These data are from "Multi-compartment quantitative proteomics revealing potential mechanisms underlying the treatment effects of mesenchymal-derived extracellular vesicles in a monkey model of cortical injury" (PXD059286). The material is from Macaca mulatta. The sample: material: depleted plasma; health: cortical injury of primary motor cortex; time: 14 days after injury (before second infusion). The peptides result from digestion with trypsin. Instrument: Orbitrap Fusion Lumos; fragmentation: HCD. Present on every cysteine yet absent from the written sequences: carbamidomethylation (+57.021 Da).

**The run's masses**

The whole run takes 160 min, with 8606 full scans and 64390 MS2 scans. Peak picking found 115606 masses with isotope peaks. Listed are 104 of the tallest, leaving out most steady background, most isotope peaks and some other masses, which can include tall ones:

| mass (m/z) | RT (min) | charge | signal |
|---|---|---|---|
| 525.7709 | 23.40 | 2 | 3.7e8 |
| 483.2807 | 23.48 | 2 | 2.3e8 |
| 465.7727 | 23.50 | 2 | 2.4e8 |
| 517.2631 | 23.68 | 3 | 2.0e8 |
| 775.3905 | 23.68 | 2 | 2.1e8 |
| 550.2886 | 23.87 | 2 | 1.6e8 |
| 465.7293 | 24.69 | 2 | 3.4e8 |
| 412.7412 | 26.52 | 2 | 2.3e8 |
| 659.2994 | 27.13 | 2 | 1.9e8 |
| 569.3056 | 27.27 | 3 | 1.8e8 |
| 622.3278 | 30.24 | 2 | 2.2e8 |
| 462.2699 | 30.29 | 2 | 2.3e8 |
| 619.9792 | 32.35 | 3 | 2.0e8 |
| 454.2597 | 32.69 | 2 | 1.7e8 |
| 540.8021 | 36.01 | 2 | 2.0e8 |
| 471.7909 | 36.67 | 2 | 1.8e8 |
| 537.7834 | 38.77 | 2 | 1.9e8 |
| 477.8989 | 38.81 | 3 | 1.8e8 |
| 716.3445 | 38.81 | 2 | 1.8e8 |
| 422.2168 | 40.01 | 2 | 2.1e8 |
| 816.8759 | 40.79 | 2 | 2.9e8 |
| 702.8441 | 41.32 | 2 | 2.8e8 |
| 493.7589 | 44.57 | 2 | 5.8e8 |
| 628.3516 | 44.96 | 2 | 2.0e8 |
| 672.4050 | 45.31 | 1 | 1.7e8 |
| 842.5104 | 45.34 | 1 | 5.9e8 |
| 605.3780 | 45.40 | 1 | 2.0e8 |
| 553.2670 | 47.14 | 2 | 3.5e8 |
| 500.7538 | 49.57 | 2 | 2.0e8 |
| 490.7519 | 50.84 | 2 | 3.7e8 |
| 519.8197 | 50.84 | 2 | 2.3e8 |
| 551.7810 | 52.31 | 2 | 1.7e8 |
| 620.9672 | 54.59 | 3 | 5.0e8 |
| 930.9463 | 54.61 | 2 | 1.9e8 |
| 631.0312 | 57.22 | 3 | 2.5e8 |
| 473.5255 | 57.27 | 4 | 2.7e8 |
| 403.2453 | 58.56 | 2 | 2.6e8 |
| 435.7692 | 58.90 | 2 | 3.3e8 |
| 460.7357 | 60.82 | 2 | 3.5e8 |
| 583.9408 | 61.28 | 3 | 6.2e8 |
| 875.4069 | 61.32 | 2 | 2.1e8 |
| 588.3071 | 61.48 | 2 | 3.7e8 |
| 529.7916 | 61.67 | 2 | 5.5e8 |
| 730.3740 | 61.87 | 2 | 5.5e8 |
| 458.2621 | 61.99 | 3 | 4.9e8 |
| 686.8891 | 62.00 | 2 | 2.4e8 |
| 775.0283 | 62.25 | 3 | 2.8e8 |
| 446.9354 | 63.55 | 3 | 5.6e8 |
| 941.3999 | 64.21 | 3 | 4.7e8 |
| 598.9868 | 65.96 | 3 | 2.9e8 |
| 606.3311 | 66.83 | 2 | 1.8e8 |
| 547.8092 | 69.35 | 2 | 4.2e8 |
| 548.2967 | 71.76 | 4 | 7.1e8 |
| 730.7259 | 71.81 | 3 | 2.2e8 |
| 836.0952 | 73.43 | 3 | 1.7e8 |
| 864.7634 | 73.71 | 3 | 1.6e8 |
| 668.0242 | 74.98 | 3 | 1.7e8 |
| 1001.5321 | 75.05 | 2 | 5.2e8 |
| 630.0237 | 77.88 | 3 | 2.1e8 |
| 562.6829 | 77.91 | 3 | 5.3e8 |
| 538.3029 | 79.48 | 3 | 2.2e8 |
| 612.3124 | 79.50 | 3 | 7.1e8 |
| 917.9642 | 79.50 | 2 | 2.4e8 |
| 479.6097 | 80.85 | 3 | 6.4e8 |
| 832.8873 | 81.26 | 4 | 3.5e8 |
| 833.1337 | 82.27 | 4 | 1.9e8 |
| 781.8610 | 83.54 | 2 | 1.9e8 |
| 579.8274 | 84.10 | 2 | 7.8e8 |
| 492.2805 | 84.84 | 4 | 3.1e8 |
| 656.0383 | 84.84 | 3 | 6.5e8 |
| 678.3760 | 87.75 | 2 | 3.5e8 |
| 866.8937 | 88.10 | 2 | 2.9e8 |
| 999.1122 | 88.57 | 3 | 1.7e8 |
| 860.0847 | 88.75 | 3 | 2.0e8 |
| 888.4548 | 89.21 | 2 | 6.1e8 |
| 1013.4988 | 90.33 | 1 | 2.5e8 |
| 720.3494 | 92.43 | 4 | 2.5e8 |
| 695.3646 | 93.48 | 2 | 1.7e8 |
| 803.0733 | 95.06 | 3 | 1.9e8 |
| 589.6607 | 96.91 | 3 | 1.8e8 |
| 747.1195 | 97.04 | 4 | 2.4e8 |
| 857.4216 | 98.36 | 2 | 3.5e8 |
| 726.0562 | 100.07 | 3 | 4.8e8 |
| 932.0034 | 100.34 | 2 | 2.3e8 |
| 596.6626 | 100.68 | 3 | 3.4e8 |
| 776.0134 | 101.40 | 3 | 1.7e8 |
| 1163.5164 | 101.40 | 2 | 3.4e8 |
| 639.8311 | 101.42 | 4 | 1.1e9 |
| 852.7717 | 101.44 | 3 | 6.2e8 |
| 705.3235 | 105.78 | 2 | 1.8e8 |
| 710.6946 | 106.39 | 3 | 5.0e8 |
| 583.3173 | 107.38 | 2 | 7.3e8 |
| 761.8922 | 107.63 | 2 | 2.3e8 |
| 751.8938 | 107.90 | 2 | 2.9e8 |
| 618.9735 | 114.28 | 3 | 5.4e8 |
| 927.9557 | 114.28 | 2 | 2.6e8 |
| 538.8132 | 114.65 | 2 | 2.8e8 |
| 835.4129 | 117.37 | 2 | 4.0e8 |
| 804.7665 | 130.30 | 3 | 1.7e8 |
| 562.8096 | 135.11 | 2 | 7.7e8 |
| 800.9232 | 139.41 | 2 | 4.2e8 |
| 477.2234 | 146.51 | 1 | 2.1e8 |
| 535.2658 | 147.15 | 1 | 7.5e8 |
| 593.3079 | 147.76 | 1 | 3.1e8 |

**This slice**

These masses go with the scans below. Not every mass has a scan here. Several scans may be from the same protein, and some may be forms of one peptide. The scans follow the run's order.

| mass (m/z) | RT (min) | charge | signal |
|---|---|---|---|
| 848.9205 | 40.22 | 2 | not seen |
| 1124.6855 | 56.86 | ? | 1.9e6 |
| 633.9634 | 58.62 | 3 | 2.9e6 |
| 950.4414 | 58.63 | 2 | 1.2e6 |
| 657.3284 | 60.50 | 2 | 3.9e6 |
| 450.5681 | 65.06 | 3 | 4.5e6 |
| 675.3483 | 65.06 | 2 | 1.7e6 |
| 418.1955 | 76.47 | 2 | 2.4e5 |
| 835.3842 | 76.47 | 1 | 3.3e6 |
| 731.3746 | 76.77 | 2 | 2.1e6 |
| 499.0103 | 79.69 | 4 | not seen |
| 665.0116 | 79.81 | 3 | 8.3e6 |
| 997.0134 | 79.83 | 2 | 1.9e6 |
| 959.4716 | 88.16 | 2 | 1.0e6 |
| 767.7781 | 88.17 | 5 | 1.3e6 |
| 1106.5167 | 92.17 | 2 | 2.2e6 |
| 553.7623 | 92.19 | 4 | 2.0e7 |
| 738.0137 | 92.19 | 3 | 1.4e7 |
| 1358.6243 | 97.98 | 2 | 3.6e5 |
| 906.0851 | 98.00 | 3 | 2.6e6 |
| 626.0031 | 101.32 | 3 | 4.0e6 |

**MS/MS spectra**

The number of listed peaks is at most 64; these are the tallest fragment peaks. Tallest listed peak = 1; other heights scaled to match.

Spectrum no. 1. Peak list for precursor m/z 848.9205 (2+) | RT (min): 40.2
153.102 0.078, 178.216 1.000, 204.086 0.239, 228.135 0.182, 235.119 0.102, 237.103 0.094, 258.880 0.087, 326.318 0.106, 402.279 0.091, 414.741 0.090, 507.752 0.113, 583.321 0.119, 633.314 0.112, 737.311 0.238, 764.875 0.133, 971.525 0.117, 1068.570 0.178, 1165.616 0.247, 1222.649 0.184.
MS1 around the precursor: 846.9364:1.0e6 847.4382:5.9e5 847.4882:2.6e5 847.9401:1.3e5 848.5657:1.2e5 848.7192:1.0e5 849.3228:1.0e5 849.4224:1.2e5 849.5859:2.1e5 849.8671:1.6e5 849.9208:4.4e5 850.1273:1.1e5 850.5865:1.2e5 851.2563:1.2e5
Annotation: 1165.616 is y11; 1222.649 is y12; 228.135 is b2; 1068.570 is y10; 583.321 is y11++; 971.525 is y9; 633.314 is y6
Sequences that fit:
1. VQSCGPPPQLSNGEVK 0.90
Protein: Complement factor H related 5 (CFHR2, F7AIJ9)

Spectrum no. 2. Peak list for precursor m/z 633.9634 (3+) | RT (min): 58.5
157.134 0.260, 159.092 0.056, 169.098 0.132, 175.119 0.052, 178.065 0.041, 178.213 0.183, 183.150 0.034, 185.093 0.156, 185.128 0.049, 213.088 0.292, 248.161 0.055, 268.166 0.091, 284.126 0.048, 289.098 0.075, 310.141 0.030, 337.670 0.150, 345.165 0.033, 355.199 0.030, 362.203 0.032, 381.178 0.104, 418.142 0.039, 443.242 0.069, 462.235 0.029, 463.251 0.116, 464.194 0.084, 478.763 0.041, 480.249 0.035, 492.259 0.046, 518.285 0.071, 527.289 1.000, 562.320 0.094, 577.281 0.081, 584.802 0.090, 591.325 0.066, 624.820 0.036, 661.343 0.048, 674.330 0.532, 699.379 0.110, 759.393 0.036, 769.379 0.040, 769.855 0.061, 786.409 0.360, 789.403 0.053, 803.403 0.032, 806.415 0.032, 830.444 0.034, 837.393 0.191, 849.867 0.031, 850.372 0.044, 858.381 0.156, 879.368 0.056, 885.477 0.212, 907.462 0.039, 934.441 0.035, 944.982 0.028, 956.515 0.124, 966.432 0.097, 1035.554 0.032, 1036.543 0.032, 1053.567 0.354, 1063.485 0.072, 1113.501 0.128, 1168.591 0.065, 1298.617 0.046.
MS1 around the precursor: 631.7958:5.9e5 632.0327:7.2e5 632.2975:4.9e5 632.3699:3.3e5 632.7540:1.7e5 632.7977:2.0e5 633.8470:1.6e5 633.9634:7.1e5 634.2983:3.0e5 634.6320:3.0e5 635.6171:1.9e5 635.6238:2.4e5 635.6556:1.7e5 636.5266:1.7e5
Annotation: 674.330 is y5; 157.134 is a2; 837.393 is y6; 858.381 is y13++; 337.670 is y5++; 1113.501 is y8; 966.432 is y7; 464.194 is y3; 577.281 is y4; 1063.485 is b9; 769.855 is y12-NH3++; 175.119 is y1; 185.128 is b2; 1298.617 is y10; 850.372 is y13-NH3++ iso1; 769.379 is b7-H2O; 418.142 is int. CQE; 934.441 is b8; 345.165 is b3; 849.867 is y13-NH3++; 462.235 is int. EGKF
Sequences that fit:
1. AICQEGKFEYPICER 0.99
Protein: Complement factor H related 5 (CFHR2, F7AIJ9)

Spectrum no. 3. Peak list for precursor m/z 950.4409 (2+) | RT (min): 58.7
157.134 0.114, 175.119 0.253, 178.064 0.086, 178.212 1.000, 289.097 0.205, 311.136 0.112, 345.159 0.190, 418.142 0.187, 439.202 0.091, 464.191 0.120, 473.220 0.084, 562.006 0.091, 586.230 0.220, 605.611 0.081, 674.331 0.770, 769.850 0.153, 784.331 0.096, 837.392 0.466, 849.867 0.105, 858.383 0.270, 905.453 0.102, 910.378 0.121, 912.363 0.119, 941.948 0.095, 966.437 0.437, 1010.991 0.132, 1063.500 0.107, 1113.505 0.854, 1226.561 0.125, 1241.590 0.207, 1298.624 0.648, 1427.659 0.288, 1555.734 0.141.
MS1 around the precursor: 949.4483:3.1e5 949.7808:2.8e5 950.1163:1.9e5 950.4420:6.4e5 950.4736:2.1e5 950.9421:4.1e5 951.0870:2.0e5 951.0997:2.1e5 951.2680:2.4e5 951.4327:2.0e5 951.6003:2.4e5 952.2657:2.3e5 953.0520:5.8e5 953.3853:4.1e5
The same neutral mass as scan 2, at another charge and at about the same time. Recurring here: that scan's y1, y3, y5, y6, y7, y8, y10 and y13++.
Annotation: 1113.505 is y8; 674.331 is y5; 1298.624 is y10; 837.392 is y6; 966.437 is y7; 1427.659 is y11; 858.383 is y13++; 175.119 is y1; 1241.590 is y9; 289.097 is int. CQ; 345.159 is b3; 418.142 is int. CQE; 769.850 is y12-NH3++; 1555.734 is y12; 1226.561 is b10; 464.191 is y3; 157.134 is a2; 1063.500 is b9; 849.867 is y13-NH3++; 473.220 is b4
Sequences that fit:
1. AICQEGKFEYPICER 0.99
Protein: Complement factor H related 5 (CFHR2, F7AIJ9)

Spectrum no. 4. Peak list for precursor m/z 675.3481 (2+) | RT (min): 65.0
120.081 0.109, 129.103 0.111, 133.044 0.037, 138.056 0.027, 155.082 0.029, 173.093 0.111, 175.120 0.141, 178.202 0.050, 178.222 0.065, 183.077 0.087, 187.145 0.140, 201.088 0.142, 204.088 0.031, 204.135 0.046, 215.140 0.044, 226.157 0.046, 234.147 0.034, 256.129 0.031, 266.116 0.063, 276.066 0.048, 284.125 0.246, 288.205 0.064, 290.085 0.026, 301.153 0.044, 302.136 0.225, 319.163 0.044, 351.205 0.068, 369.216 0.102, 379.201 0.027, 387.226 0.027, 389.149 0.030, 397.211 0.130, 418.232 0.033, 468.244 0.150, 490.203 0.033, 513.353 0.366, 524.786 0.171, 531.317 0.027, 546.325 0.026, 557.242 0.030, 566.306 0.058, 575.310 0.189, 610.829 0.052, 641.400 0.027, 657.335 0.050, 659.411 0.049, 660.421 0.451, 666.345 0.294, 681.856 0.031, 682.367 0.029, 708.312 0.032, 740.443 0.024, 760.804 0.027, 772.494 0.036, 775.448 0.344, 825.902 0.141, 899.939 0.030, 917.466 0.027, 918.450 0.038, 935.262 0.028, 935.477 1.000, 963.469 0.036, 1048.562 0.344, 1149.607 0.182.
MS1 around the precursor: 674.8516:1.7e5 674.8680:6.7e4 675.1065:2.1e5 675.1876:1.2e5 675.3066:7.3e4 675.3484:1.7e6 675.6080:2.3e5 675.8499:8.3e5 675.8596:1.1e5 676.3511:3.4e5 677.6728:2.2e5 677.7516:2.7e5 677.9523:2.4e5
Annotation: 935.477 is y7; 660.421 is y5; 513.353 is y4; 775.448 is y6; 1048.562 is y8; 666.345 is p-H2O++; 284.125 is b3-H2O; 302.136 is b3; 575.310 is y9++; 1149.607 is y9; 524.786 is y8++; 468.244 is y7++; 201.088 is b2; 175.120 is y1; 187.145 is int. TL-CO; 397.211 is b4-H2O; 173.093 is a2; 120.081 is immonium F; 183.077 is b2-H2O; 288.205 is y2; 566.306 is y9-H2O++; 610.829 is y10++; 276.066 is int. CD; 226.157 is int. PK; 215.140 is int. TL; 918.450 is y7-NH3; 133.044 is immonium C(cam); 490.203 is int. TLCD; 557.242 is b5-H2O; 389.149 is int. LCD; 917.466 is y7-H2O
Sequences that fit:
1. EATLCDFPKIR 0.99
Protein: Complement factor H related 5 (CFHR2, F7AIJ9)

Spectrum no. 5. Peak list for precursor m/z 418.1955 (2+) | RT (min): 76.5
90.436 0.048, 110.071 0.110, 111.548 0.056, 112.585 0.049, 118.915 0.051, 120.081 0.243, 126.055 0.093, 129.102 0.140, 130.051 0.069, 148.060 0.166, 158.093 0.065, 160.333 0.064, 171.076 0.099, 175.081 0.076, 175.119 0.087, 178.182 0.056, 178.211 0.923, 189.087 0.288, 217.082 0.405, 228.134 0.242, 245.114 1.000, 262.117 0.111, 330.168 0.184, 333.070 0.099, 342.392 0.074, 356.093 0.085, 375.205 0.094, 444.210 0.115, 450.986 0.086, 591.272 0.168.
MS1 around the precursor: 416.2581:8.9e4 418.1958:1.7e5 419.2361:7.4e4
Annotation: 245.114 is y2; 217.082 is b2; 189.087 is a2; 120.081 is immonium F; 228.134 is int. LN; 330.168 is b3; 591.272 is b5; 148.060 is y1; 444.210 is b4; 262.117 is int. NF; 375.205 is int. LNF; 130.051 is y1-H2O
Sequences that fit:
1. SELNFPE 0.99
Protein: Complement factor H related 5 (CFHR2, F7AIJ9)

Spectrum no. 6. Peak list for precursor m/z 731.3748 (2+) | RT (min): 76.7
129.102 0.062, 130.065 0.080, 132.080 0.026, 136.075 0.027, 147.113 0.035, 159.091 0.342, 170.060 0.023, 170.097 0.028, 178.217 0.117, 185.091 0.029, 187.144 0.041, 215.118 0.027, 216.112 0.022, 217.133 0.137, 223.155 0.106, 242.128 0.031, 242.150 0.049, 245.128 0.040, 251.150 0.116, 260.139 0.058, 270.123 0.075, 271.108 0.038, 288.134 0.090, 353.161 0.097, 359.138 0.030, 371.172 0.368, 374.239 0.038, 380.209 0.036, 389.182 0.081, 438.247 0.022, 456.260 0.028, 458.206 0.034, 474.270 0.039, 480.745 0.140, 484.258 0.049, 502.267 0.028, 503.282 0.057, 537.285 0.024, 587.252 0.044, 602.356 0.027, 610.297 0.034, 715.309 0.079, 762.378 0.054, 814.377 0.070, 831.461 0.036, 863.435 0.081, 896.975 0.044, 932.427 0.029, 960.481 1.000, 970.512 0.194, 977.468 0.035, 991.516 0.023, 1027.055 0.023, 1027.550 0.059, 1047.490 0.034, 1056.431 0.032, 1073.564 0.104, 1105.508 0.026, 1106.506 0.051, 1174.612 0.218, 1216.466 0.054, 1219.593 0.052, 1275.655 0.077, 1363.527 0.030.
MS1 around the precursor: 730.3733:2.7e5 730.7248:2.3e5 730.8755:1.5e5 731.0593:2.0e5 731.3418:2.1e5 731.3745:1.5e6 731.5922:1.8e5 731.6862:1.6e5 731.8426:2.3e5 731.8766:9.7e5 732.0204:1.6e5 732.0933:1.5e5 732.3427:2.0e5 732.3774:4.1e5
Annotation: 960.481 is y8; 371.172 is b3-H2O; 159.091 is immonium W; 1174.612 is y10; 480.745 is y8++; 1073.564 is y9; 288.134 is b2; 863.435 is y7; 389.182 is b3; 715.309 is int. PTCVEQ; 1275.655 is y11; 270.123 is b2-H2O; 129.102 is y1-H2O; 260.139 is a2; 503.282 is y4; 762.378 is y6; 484.258 is b4-H2O; 587.252 is int. PTCVE; 474.270 is a4; 374.239 is y3; 147.113 is y1; 458.206 is int. PTCV; 359.138 is int. PTC; 502.267 is b4; 602.356 is y5; 537.285 is y9++
Sequences that fit:
1. WTTLPTCVEQVK 0.99
Protein: Complement factor H related 5 (CFHR2, F7AIJ9)

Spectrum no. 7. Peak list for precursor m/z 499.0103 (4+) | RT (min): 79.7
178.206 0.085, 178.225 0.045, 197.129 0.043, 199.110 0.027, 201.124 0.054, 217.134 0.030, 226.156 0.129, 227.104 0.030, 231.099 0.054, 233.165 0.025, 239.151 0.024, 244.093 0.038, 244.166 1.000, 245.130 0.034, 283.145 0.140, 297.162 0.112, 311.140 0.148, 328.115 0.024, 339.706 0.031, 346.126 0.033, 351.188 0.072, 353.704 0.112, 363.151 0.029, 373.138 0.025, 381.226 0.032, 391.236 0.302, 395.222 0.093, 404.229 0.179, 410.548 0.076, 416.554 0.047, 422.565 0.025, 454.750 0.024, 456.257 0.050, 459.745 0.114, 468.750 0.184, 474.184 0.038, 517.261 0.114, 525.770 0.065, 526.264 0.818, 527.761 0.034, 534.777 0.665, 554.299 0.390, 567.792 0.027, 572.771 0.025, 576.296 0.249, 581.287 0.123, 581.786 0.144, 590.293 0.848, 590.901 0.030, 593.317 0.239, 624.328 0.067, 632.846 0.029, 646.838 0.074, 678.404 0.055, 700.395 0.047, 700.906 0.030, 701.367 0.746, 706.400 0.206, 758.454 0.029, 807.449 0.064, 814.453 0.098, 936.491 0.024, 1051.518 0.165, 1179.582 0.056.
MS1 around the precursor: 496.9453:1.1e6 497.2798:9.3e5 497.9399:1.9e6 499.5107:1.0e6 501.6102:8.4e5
Annotation: 244.166 is y2; 590.293 is b10++; 526.264 is b9++; 701.367 is y5; 554.299 is y4; 391.236 is y3; 576.296 is b5-NH3; 593.317 is b5; 706.400 is b6; 468.750 is b8++; 404.229 is b7++; 1051.518 is b9; 311.140 is int. FY; 581.786 is b10-H2O++ iso1; 283.145 is int. FY-CO; 226.156 is y2-H2O; 581.287 is b10-H2O++; 459.745 is b8-H2O++; 517.261 is b9-H2O++; 353.704 is b6++; 297.162 is b5++; 814.453 is y6; 395.222 is b7-H2O++; 646.838 is b11++; 351.188 is y5++; 807.449 is b7; 1179.582 is b10; 678.404 is a6; 231.099 is int. TE; 456.257 is b4; 474.184 is int. TEDQ; 244.093 is int. DQ; 245.130 is int. FP; 346.126 is int. TED; 217.134 is int. FP-CO; 373.138 is int. EDQ; 328.115 is int. TED-H2O; 936.491 is b8; 239.151 is b2-NH3
Sequences that fit:
1. VREAHLTEDQIFYFPK 0.99
Protein: Complement component C8 gamma chain (C8G, F7GRA6)

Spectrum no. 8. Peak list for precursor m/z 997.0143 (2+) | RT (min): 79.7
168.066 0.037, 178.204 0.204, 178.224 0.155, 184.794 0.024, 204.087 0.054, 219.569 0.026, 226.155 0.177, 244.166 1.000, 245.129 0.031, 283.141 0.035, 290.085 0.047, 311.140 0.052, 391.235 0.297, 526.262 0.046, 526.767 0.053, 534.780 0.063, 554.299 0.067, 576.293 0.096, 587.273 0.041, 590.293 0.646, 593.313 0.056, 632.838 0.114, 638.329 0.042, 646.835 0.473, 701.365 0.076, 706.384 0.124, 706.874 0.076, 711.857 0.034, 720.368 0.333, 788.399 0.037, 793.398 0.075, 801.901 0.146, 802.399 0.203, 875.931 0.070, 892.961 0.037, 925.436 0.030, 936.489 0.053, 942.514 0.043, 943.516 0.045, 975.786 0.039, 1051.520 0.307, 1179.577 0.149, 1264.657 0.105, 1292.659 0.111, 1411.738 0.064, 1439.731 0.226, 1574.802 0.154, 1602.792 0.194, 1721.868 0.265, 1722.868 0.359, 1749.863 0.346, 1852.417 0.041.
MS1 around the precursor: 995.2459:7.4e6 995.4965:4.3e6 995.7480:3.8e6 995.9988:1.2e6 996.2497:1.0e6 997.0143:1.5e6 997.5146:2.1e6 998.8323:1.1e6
The same neutral mass as scan 7, in a different charge state and at about the same time. The peaks in common include scan 7's b9++, b10, b10++, b11++, y2, y3, y4 and y5.
Annotation: 244.166 is y2; 590.293 is b10++; 646.835 is b11++; 1722.868 is a14 iso1; 1749.863 is b14; 720.368 is b12++; 1051.520 is b9; 391.235 is y3; 1721.868 is a14; 1439.731 is b12; 802.399 is b13++ iso1; 1602.792 is b13; 226.155 is y2-H2O; 1574.802 is a13; 1179.577 is b10; 801.901 is b13++; 1292.659 is b11; 576.293 is b5-NH3; 701.365 is y5; 554.299 is y4; 1411.738 is a12; 593.313 is b5; 936.489 is b8; 526.767 is b9++ iso1; 311.140 is int. FY; 526.262 is b9++; 943.516 is y7 iso1; 942.514 is y7; 711.857 is b12-NH3++; 245.129 is int. FP
Sequences that fit:
1. VREAHLTEDQIFYFPK 0.99
Protein: Complement component C8 gamma chain (C8G, F7GRA6)

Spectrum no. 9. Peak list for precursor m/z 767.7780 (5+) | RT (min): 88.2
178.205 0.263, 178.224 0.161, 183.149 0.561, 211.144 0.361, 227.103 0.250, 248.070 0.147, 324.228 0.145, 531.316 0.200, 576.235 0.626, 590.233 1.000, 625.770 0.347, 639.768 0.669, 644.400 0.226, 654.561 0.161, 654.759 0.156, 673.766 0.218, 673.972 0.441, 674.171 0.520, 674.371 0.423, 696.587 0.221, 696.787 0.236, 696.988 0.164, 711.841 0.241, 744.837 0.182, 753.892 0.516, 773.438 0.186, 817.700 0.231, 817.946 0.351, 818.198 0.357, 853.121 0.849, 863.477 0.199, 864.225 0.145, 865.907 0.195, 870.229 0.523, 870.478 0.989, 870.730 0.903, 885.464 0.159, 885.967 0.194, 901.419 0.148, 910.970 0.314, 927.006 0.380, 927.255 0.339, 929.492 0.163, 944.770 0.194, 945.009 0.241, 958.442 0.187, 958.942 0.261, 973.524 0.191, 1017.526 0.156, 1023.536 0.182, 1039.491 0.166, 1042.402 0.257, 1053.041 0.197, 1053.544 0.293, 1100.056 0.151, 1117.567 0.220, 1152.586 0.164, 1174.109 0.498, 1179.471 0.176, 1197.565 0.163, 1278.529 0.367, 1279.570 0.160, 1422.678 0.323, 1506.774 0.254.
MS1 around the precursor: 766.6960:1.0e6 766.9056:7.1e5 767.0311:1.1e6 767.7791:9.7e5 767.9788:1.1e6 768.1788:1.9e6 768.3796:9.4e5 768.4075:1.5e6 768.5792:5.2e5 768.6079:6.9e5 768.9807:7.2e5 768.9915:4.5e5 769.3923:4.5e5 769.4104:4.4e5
Annotation: nothing assigned
Sequences that fit: no reliable match

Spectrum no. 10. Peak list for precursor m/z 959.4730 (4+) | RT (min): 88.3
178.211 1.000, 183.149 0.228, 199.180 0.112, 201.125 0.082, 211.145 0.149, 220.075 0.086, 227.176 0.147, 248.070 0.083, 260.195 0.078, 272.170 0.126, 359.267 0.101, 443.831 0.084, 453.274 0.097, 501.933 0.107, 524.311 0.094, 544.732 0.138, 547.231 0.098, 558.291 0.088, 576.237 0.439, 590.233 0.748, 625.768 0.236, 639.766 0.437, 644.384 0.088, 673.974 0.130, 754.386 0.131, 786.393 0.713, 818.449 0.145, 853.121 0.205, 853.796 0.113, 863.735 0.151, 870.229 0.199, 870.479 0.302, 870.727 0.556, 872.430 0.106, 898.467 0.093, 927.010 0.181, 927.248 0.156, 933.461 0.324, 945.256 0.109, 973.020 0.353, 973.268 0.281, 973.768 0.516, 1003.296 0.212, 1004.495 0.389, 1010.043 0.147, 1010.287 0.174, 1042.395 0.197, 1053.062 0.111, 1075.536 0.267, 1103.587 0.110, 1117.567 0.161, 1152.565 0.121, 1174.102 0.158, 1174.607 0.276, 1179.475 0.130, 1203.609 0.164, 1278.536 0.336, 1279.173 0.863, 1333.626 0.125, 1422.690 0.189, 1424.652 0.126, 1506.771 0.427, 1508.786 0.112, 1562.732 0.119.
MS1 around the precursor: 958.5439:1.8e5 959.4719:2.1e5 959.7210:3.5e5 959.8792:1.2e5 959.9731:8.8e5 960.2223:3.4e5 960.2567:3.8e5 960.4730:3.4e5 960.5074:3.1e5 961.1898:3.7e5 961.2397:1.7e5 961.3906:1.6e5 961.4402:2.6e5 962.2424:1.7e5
Annotation: 1279.173 is y23++; 590.233 is b9++; 639.766 is b10++; 1506.771 is y13; 1278.536 is b10; 1174.607 is y21++ iso1; 853.121 is y23+++; 1042.395 is b8; 1117.567 is y20++; 1174.102 is y21++; 1179.475 is b9; 1333.626 is b23-NH3++; 1152.565 is y10; 1053.062 is y19++; 359.267 is y3; 453.274 is int. PILE; 524.311 is int. PILEA; 220.075 is a2; 248.070 is b2; 260.195 is y2
Sequences that fit:
1. CSFTKEECHVPILEANVDAKPEKESYEVGD(me)VLK 0.10
2. CSFTKEECHVPILEANVDAKPEKE(me)SYEVGDVLK 0.10
3. CSFTKEECHVPILEANVDAKPEKESYE(me)VGDVLK 0.10
Protein: Complement factor H related 5 (CFHR2, F7AIJ9), if the peptide is right

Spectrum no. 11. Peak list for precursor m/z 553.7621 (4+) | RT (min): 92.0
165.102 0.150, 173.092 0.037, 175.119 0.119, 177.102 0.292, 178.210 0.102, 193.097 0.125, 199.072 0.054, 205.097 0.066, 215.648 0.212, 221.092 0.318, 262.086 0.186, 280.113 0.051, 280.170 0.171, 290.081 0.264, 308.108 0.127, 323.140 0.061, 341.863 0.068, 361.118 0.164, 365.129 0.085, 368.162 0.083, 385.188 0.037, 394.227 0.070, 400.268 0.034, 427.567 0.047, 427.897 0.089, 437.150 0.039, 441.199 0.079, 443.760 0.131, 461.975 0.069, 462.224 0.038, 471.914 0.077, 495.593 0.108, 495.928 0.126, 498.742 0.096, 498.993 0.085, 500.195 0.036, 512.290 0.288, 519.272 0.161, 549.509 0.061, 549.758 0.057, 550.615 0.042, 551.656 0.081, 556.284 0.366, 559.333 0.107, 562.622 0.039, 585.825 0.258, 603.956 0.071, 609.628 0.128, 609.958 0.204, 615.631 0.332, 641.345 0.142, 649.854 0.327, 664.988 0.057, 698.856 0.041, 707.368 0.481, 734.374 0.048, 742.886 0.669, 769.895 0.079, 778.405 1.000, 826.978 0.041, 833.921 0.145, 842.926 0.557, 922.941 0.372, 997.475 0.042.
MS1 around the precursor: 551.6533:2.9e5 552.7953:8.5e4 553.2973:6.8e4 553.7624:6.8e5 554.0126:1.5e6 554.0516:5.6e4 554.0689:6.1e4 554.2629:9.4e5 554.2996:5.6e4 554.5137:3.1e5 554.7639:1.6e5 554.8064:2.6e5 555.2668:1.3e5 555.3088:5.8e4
Annotation: 778.405 is y13++; 742.886 is y12++; 842.926 is y14++; 707.368 is y11++; 922.941 is y15++; 615.631 is y15+++; 649.854 is y10++; 221.092 is b2; 177.102 is int. GF-CO; 512.290 is y8++; 290.081 is int. CE; 585.825 is y9++; 215.648 is y3++; 262.086 is int. CE-CO; 280.170 is y4++; 361.118 is int. CEA; 519.272 is y13+++; 833.921 is y14-H2O++; 641.345 is y10-NH3++; 443.760 is y7++; 308.108 is int. FC; 495.928 is y12+++ iso1; 193.097 is a2; 175.119 is y1; 495.593 is y12+++; 559.333 is y4; 498.742 is y16++++; 365.129 is int. GFC; 498.993 is y16++++ iso1; 368.162 is b3; 769.895 is y13-NH3++; 471.914 is y11+++; 394.227 is y6++; 461.975 is y15++++; 341.863 is y8+++; 205.097 is int. GF; 549.509 is p-NH3++++; 549.758 is p-NH3++++ iso1; 280.113 is int. FC-CO; 734.374 is y12-NH3++; 698.856 is y11-NH3++; 437.150 is int. FCE; 462.224 is y15++++ iso1
Sequences that fit:
1. YGFCEAADQFHVLDEVRR 0.99
Protein: Complement component C8 gamma chain (C8G, F7GRA6)

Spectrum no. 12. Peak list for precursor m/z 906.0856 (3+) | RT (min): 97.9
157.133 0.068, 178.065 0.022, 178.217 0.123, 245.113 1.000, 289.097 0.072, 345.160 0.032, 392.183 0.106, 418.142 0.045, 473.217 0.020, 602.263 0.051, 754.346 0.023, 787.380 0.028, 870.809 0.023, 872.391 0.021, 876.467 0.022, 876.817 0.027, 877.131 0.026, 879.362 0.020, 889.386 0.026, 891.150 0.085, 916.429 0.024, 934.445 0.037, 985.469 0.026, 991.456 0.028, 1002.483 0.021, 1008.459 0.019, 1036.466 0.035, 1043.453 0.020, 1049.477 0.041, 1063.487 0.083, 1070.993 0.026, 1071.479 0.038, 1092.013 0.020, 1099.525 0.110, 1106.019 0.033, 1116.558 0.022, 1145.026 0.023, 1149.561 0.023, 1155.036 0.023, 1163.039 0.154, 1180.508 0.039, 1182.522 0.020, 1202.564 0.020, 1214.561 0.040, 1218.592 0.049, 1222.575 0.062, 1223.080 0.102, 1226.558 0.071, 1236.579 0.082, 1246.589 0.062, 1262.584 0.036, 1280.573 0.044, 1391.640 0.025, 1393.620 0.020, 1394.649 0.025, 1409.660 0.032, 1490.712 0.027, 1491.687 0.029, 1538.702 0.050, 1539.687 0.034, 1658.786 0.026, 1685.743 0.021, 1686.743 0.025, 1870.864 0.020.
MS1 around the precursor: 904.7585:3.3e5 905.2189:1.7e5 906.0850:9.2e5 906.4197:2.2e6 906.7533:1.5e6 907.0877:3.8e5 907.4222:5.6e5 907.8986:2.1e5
Against scan 2, the neutral mass is about 816.37 Da heavier. Recurring here: scan 2's b3, b8 and b9. Shifted by that mass: that scan's y3 to 1280.573 (y10 here), y5 to 1490.712 (y12 here).
Annotation: 245.113 is y2; 1163.039 is b19++; 392.183 is y3; 1063.487 is b9; 1236.579 is b20++; 289.097 is int. CQ; 1226.558 is b10; 157.133 is a2; 602.263 is b5; 418.142 is int. CQE; 1280.573 is y10; 1049.477 is b17++; 934.445 is b8; 1106.019 is b18++; 345.160 is b3; 787.380 is b7; 1490.712 is y12; 916.429 is b8-H2O; 473.217 is b4
Sequences that fit:
1. AICQEGKFEYPICERSELNFPE 0.99
Protein: Complement factor H related 5 (CFHR2, F7AIJ9)

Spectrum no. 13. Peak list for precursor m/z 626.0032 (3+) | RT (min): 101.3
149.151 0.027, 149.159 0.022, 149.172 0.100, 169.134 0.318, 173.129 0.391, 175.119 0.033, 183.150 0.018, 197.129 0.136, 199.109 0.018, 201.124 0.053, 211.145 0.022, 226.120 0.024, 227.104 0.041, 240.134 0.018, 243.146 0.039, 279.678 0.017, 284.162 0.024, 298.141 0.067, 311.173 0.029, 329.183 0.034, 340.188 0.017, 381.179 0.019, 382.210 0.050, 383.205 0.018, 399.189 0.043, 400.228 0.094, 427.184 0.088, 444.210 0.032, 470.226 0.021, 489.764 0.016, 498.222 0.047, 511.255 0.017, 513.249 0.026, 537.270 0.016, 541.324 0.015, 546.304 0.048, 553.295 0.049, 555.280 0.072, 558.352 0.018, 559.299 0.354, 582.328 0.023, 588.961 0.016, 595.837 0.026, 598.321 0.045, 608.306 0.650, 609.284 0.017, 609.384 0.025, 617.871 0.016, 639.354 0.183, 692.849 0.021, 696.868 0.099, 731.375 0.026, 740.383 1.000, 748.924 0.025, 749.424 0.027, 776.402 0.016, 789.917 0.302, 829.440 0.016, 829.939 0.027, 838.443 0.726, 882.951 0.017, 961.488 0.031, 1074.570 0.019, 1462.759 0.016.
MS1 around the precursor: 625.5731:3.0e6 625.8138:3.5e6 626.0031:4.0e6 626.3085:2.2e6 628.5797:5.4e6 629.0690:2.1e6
Annotation: 740.383 is y13++; 838.443 is y15++; 173.129 is a2; 559.299 is y15+++; 169.134 is int. PV-CO; 789.917 is y14++; 639.354 is y11++; 197.129 is int. PV; 696.868 is y12++; 201.124 is b2; 546.304 is y9++; 399.189 is int. PVSD; 175.119 is y1; 961.488 is y8-NH3; 829.939 is y15-H2O++ iso1; 595.837 is y10++; 731.375 is y13-H2O++; 284.162 is int. PVS; 211.145 is int. LP; 1074.570 is y9-NH3; 558.352 is y4; 183.150 is int. LP-CO; 279.678 is y4++; 829.440 is y15-H2O++; 489.764 is y8++; 541.324 is y4-NH3
Sequences that fit:
1. SLPVSDSVLSGFEQRVR 0.99
Protein: Complement component C8 gamma chain (C8G, F7GRA6)

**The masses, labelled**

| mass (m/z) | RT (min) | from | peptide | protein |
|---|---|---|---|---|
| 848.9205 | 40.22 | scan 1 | VQSCGPPPQLSNGEVK | CFHR2 |
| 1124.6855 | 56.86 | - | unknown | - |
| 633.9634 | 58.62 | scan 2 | AICQEGKFEYPICER | CFHR2 |
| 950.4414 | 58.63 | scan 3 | AICQEGKFEYPICER | CFHR2 |
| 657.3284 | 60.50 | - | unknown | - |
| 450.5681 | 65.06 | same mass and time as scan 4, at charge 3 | EATLCDFPKIR | CFHR2 |
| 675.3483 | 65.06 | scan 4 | EATLCDFPKIR | CFHR2 |
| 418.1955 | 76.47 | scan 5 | SELNFPE | CFHR2 |
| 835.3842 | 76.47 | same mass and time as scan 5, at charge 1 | SELNFPE | CFHR2 |
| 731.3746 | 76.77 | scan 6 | WTTLPTCVEQVK | CFHR2 |
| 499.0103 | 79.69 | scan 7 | VREAHLTEDQIFYFPK | C8G |
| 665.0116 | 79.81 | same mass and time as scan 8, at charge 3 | VREAHLTEDQIFYFPK | C8G |
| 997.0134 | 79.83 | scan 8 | VREAHLTEDQIFYFPK | C8G |
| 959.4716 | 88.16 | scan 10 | CSFTKEECHVPILEANVDAKPEKESYEVGD(me)VLK (only a guess) | CFHR2, if the peptide is right |
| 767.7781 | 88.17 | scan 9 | unknown | - |
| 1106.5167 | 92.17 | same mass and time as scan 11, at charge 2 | YGFCEAADQFHVLDEVRR | C8G |
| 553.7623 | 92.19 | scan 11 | YGFCEAADQFHVLDEVRR | C8G |
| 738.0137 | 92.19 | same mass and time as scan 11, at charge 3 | YGFCEAADQFHVLDEVRR | C8G |
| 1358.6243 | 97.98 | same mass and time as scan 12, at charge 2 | AICQEGKFEYPICERSELNFPE | CFHR2 |
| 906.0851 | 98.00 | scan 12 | AICQEGKFEYPICERSELNFPE | CFHR2 |
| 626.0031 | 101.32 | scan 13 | SLPVSDSVLSGFEQRVR | C8G |

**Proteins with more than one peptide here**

- Scans 1, 2, 3, 4, 5, 6 and 12: 6 peptides of Complement factor H related 5 (CFHR2, F7AIJ9). These scans cover residues 19-29, 205-220, 256-267 and 556-577 of its 577 residues. Scan 10 may belong here too.
- Scans 7, 8, 11 and 13: 3 peptides of Complement component C8 gamma chain (C8G, F7GRA6). These scans cover residues 154-202 of its 202 residues.